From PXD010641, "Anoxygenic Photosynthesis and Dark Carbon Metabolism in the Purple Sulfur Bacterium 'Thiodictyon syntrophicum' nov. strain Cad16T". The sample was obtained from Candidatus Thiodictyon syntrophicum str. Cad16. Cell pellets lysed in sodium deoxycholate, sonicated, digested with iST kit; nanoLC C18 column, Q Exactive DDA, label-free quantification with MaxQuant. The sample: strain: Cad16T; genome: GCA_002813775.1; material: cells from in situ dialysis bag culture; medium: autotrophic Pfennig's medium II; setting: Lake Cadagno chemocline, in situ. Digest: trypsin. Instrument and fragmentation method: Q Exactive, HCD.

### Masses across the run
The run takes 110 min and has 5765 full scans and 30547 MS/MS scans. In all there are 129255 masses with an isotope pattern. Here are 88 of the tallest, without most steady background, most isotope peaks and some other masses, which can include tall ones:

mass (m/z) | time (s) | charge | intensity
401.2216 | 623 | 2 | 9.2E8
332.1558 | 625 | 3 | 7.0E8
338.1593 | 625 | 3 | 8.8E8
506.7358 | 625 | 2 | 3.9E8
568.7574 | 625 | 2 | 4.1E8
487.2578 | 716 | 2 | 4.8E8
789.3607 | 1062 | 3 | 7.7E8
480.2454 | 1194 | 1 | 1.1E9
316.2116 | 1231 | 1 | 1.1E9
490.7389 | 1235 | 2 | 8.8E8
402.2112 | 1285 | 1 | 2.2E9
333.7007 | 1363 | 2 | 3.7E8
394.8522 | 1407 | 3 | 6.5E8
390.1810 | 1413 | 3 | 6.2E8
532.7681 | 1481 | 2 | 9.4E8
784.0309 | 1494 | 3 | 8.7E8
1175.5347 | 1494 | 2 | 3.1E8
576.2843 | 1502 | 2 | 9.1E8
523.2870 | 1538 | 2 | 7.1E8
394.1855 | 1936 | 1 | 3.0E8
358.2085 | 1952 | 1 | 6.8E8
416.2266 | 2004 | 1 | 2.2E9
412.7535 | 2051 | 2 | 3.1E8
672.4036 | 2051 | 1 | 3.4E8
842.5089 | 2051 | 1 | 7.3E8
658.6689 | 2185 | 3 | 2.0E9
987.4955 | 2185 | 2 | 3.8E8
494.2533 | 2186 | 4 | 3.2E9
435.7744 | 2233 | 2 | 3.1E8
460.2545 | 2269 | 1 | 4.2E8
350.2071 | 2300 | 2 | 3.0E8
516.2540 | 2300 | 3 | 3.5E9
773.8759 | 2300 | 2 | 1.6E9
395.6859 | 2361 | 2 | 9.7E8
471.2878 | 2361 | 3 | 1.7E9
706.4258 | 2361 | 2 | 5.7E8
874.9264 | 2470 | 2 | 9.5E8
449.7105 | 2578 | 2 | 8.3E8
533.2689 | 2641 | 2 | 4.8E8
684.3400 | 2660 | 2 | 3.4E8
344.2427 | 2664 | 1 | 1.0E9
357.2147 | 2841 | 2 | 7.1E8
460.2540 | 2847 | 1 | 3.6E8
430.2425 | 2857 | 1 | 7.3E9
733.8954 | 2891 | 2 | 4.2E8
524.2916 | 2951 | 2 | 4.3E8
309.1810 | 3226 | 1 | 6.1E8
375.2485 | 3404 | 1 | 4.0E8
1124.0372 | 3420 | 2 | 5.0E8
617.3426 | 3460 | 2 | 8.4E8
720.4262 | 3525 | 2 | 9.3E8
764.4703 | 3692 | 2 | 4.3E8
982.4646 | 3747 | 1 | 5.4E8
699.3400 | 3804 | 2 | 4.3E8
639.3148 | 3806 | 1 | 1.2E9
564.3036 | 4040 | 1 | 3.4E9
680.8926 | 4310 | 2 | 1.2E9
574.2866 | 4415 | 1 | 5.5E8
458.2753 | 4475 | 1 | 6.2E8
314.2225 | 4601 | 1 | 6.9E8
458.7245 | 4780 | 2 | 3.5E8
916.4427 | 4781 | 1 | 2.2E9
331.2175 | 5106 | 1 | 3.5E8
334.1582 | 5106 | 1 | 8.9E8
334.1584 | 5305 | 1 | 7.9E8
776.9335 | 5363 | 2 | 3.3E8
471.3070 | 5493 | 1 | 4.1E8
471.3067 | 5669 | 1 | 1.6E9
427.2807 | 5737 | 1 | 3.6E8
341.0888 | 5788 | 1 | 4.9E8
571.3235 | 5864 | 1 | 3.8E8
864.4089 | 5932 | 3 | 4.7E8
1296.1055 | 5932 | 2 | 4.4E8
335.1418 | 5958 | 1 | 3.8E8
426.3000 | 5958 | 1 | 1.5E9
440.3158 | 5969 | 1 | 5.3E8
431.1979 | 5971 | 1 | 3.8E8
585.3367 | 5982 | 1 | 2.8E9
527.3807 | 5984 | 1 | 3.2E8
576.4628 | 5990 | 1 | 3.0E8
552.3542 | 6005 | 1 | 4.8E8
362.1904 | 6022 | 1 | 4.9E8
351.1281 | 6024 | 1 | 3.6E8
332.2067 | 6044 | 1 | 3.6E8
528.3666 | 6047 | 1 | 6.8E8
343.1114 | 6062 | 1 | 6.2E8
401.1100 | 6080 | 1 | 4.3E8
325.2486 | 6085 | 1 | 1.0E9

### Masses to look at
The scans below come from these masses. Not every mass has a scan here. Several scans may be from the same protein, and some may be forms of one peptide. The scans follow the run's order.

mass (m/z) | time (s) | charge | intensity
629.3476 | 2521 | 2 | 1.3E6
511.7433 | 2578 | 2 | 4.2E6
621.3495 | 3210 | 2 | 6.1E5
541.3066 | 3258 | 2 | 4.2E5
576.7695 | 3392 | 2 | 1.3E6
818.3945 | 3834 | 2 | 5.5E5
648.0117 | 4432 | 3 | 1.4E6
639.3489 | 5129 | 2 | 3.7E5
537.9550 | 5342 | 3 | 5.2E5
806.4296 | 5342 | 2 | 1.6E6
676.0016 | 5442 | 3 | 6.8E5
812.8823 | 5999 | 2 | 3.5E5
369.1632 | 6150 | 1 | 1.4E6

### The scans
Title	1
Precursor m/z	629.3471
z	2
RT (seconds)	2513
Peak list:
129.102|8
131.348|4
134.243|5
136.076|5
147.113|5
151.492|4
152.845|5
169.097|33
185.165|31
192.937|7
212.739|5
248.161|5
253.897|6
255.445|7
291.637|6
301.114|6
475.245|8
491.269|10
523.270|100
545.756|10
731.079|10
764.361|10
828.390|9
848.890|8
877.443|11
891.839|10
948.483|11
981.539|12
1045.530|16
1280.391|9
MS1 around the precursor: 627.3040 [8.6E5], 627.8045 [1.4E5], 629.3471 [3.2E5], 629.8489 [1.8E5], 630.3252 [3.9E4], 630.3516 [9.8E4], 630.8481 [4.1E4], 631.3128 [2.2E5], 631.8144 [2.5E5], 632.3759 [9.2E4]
Interpretation: LVPALM[Oxidation]EGNVAK (90%)
From: Putative NADH dehydrogenase/NAD(P)H nitroreductase THSYN_20895 (THSYN_20895, A0A2K8UC64, Candidatus Thiodictyon)
Labelled peaks: y10(2+) = 523.270, internal PA = 169.097, a2 = 185.165, y10 = 1045.530, y10-64 = 981.539, y8 = 877.443, y9 = 948.483, y10-64(2+) = 491.269, y7 = 764.361, y1-18 = 129.102, internal EGN = 301.114, y1 = 147.113

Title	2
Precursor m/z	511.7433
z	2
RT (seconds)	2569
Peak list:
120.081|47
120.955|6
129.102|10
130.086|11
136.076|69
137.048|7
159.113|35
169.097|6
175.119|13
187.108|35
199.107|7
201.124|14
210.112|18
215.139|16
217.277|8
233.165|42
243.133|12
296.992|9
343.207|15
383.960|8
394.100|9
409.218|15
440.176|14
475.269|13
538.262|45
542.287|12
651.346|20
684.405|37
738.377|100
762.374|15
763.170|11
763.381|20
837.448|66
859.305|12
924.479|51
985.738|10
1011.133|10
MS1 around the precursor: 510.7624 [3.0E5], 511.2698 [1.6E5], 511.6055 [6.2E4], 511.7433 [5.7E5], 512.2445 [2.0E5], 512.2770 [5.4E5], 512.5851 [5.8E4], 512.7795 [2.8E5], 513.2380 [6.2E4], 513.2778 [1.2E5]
Interpretation: no confident match

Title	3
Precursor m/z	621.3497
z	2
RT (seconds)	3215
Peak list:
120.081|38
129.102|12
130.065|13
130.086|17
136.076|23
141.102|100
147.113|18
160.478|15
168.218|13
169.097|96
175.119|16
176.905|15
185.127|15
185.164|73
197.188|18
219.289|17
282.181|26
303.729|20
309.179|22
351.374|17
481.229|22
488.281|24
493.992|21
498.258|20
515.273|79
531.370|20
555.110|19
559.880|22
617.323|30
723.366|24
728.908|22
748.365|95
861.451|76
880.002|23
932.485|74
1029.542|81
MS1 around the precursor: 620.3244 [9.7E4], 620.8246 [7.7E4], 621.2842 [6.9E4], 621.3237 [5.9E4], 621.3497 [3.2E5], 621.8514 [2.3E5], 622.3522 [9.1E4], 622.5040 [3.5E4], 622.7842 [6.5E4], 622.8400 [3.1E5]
Relative to scan 1, the neutral mass is about 15.99 Da lighter. Recurring here: scan 1's y1. Shifted by that mass, divided by the ion's charge: that scan's y7 to 748.365, y8 to 861.451, y9 to 932.485, y10 to 1029.542, y10(2+) to 515.273.
Interpretation: LVPALMEGNVAK (99%)
From: Putative NADH dehydrogenase/NAD(P)H nitroreductase THSYN_20895 (THSYN_20895, A0A2K8UC64, Candidatus Thiodictyon)
Labelled peaks: internal PA-28 = 141.102, internal PA = 169.097, y7 = 748.365, y10 = 1029.542, y10(2+) = 515.273, y8 = 861.451, y9 = 932.485, a2 = 185.164, y6 = 617.323, internal PAL = 282.181, y5 = 488.281, y1 = 147.113, y1-17 = 130.086, internal AL = 185.127, y1-18 = 129.102

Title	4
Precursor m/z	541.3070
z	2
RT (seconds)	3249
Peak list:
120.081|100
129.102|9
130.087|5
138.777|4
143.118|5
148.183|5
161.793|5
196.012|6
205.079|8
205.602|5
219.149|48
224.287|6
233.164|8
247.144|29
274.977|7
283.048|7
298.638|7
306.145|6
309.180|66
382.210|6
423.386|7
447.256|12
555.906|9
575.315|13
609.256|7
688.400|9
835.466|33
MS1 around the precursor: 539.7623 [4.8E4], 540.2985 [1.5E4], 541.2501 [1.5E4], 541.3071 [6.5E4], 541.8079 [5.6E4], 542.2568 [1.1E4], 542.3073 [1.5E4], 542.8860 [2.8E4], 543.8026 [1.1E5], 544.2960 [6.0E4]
Interpretation: FVFLQSAAAK (90%)
From: Putative NADH dehydrogenase/NAD(P)H nitroreductase THSYN_20895 (THSYN_20895, A0A2K8UC64, Candidatus Thiodictyon)
Labelled peaks: imm(F) = 120.081, a2 = 219.149, y8 = 835.466, b2 = 247.144, y6 = 575.315, y5 = 447.256, y7 = 688.400, y1-18 = 129.102, y1-17 = 130.087

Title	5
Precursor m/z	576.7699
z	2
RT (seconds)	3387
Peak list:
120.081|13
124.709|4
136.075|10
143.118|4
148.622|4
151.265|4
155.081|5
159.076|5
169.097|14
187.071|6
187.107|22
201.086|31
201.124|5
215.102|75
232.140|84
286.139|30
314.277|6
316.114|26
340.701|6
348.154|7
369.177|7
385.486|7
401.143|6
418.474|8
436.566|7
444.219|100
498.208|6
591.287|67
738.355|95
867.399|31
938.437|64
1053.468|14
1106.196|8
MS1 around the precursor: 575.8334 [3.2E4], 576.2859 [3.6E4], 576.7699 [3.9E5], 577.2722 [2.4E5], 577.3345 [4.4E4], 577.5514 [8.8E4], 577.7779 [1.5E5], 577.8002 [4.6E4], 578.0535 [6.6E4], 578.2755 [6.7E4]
Interpretation: VDAEFFPDGR (99%)
From: Putative NADH dehydrogenase/NAD(P)H nitroreductase THSYN_20895 (THSYN_20895, A0A2K8UC64, Candidatus Thiodictyon)
Labelled peaks: y4 = 444.219, y6 = 738.355, y2 = 232.140, b2 = 215.102, y5 = 591.287, y8 = 938.437, y7 = 867.399, internal AE = 201.086, b3 = 286.139, internal DAE = 316.114, a2 = 187.107, y9 = 1053.468, imm(F) = 120.081, internal AEF = 348.154, internal DA = 187.071, internal DA-28 = 159.076

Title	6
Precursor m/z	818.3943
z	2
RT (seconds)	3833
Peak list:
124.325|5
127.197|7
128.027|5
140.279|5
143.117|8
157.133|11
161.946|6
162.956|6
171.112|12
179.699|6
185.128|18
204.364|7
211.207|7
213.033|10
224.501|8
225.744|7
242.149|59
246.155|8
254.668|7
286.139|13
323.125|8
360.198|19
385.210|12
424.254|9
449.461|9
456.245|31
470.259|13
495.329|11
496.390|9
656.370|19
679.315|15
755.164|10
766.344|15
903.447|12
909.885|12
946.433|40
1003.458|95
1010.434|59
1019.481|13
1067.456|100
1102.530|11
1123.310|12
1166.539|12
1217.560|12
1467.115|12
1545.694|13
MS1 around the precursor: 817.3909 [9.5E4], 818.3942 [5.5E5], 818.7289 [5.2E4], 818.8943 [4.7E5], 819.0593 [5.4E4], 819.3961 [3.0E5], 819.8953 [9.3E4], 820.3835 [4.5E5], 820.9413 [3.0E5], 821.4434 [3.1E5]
Interpretation: ALGLDVGPM[Oxidation]SGFDNAR (99%)
From: Putative NADH dehydrogenase/NAD(P)H nitroreductase THSYN_20895 (THSYN_20895, A0A2K8UC64, Candidatus Thiodictyon)
Labelled peaks: y10 = 1067.456, y10-64 = 1003.458, b3 = 242.149, y9 = 1010.434, y9-64 = 946.433, y3 = 360.198, b2 = 185.128, y6 = 679.315, y7 = 766.344, b5 = 470.259, internal GLD = 286.139, internal LG = 171.112, internal GLDV = 385.210, y12-64 = 1217.560, a2 = 157.133, y11-64 = 1102.530, y2 = 246.155, internal LG-28 = 143.117

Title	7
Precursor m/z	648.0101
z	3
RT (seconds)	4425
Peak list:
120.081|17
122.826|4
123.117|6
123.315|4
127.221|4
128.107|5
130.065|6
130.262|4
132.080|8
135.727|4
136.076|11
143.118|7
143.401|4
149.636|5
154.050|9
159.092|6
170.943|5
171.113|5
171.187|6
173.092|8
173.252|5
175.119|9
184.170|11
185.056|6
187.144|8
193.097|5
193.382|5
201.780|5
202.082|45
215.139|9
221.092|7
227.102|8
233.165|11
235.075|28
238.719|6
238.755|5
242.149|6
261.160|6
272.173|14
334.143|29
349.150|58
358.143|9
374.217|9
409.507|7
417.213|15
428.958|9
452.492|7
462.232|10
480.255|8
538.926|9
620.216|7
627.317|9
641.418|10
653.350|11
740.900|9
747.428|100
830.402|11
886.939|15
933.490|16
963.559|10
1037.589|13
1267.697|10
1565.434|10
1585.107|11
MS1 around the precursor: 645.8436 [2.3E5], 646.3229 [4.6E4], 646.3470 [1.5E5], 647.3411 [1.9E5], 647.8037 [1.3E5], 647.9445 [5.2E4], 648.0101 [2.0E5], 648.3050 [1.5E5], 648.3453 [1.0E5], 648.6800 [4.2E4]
Interpretation: SNFLITLGYGEPGALHPR (90%)
From: Putative NADH dehydrogenase/NAD(P)H nitroreductase THSYN_20895 (THSYN_20895, A0A2K8UC64, Candidatus Thiodictyon)
Labelled peaks: y7 = 747.428, b3 = 349.150, b2 = 202.082, imm(F) = 120.081, y9 = 933.490, y2 = 272.173, imm(Y) = 136.076, internal FL-28 = 233.165, b4 = 462.232, internal IT = 215.139, y14(2+) = 740.900, y1 = 175.119, y7(2+) = 374.217, internal EP = 227.102, internal IT-28 = 187.144, internal LG-28 = 143.118, internal GY = 221.092, b2-17 = 185.056, internal GAL = 242.149, internal FL = 261.160, internal LG = 171.113, internal GY-28 = 193.097

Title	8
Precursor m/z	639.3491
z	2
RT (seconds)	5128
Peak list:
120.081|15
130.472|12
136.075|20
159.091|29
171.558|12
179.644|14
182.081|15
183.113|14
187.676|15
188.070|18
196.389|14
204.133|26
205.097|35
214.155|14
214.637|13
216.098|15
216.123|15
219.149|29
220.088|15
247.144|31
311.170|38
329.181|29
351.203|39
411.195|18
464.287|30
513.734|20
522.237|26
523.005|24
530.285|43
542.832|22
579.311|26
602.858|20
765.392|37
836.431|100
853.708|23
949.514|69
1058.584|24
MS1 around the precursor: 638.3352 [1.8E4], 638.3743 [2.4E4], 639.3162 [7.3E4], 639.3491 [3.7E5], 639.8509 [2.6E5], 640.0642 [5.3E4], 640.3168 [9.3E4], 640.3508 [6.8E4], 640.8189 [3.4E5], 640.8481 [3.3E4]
Interpretation: LSQIAWDLFGK (99%)
From: Transglutaminase (THSYN_22155, A0A2K8UD64, Candidatus Thiodictyon)
Labelled peaks: y7 = 836.431, y8 = 949.514, y9-18(2+) = 530.285, y3 = 351.203, b3-18 = 311.170, y6 = 765.392, internal FG = 205.097, y4 = 464.287, imm(W) = 159.091, b3 = 329.181, y2 = 204.133, y5 = 579.311, imm(F) = 120.081, internal SQ = 216.098, b2-18 = 183.113

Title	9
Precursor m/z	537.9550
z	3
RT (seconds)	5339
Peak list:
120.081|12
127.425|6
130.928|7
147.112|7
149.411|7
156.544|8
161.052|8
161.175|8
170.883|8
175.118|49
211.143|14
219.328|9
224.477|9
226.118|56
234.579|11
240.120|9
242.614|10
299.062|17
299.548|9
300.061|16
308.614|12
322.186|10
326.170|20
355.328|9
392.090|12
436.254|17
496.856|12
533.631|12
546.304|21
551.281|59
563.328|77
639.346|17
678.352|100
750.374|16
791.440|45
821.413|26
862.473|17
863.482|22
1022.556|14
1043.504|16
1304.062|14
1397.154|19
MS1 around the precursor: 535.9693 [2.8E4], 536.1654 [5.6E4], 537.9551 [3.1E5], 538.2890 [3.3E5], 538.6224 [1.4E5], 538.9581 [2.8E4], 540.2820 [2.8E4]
Interpretation: PQPLDAQALDQLFR (99%)
From: Putative NADH dehydrogenase/NAD(P)H nitroreductase THSYN_20895 (THSYN_20895, A0A2K8UC64, Candidatus Thiodictyon)
Labelled peaks: y5 = 678.352, y4 = 563.328, b5 = 551.281, b2 = 226.118, y1 = 175.118, y6 = 791.440, b8 = 821.413, y4-17 = 546.304, internal PLD = 326.170, b4 = 436.254, y7 = 862.473, b7 = 750.374, internal PL = 211.143, imm(F) = 120.081, y2 = 322.186

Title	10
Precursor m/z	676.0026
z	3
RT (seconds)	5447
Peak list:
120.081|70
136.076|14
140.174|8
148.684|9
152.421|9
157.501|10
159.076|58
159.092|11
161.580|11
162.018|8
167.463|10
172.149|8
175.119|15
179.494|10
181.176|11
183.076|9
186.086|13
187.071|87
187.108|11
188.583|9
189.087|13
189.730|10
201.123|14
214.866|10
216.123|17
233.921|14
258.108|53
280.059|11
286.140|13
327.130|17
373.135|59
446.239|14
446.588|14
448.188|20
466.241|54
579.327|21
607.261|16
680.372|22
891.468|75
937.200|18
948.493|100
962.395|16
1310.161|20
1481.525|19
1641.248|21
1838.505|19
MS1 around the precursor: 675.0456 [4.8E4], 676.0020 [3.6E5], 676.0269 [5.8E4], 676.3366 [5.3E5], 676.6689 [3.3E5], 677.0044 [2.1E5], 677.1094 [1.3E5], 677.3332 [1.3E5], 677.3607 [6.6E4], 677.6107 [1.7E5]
Interpretation: DAADVALSSTFGPNTLSGFR (90%)
From: Transglutaminase (THSYN_22155, A0A2K8UD64, Candidatus Thiodictyon)
Labelled peaks: y9 = 948.493, b2 = 187.071, y8 = 891.468, imm(F) = 120.081, b4 = 373.135, a2 = 159.076, y4 = 466.241, b3 = 258.108, y6 = 680.372, y5 = 579.327, y1 = 175.119, y8(2+) = 446.239, internal LS = 201.123, internal ADV = 286.140, internal ST = 189.087

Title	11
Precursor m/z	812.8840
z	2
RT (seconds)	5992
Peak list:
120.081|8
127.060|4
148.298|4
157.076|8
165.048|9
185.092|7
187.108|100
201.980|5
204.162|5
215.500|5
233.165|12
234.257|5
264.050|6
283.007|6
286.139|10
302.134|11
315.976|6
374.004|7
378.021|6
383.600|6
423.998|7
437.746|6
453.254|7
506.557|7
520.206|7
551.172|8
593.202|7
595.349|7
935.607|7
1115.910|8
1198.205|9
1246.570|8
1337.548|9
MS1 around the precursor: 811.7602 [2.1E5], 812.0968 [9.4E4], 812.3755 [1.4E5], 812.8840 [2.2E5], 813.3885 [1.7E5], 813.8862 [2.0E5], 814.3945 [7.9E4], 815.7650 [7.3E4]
Interpretation: unknown

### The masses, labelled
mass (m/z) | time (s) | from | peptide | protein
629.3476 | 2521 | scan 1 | LVPALM[Oxidation]EGNVAK | Putative NADH dehydrogenase/NAD(P)H nitroreductase THSYN_20895 (A0A2K8UC64)
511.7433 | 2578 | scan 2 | unlabelled | -
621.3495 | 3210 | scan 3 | LVPALMEGNVAK | Putative NADH dehydrogenase/NAD(P)H nitroreductase THSYN_20895 (A0A2K8UC64)
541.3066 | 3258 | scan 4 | FVFLQSAAAK | Putative NADH dehydrogenase/NAD(P)H nitroreductase THSYN_20895 (A0A2K8UC64)
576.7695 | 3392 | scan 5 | VDAEFFPDGR | Putative NADH dehydrogenase/NAD(P)H nitroreductase THSYN_20895 (A0A2K8UC64)
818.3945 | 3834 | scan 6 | ALGLDVGPM[Oxidation]SGFDNAR | Putative NADH dehydrogenase/NAD(P)H nitroreductase THSYN_20895 (A0A2K8UC64)
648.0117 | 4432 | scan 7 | SNFLITLGYGEPGALHPR | Putative NADH dehydrogenase/NAD(P)H nitroreductase THSYN_20895 (A0A2K8UC64)
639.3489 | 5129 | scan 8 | LSQIAWDLFGK | Transglutaminase (A0A2K8UD64)
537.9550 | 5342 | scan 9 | PQPLDAQALDQLFR | Putative NADH dehydrogenase/NAD(P)H nitroreductase THSYN_20895 (A0A2K8UC64)
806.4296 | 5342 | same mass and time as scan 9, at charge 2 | PQPLDAQALDQLFR | Putative NADH dehydrogenase/NAD(P)H nitroreductase THSYN_20895 (A0A2K8UC64)
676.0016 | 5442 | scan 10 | DAADVALSSTFGPNTLSGFR | Transglutaminase (A0A2K8UD64)
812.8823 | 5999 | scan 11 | unlabelled | -
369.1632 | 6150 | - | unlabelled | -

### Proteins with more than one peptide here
- Scans 1, 3, 4, 5, 6, 7 and 9: 6 peptides of Putative NADH dehydrogenase/NAD(P)H nitroreductase THSYN_20895 (THSYN_20895, A0A2K8UC64, Candidatus Thiodictyon). These scans cover residues 2-15, 54-63, 66-77, 139-164 and 167-184 of its 197 residues.
- Scans 8 and 10: 2 peptides of Transglutaminase (THSYN_22155, A0A2K8UD64, Candidatus Thiodictyon). These scans cover residues 116-126 and 242-261 of its 268 residues.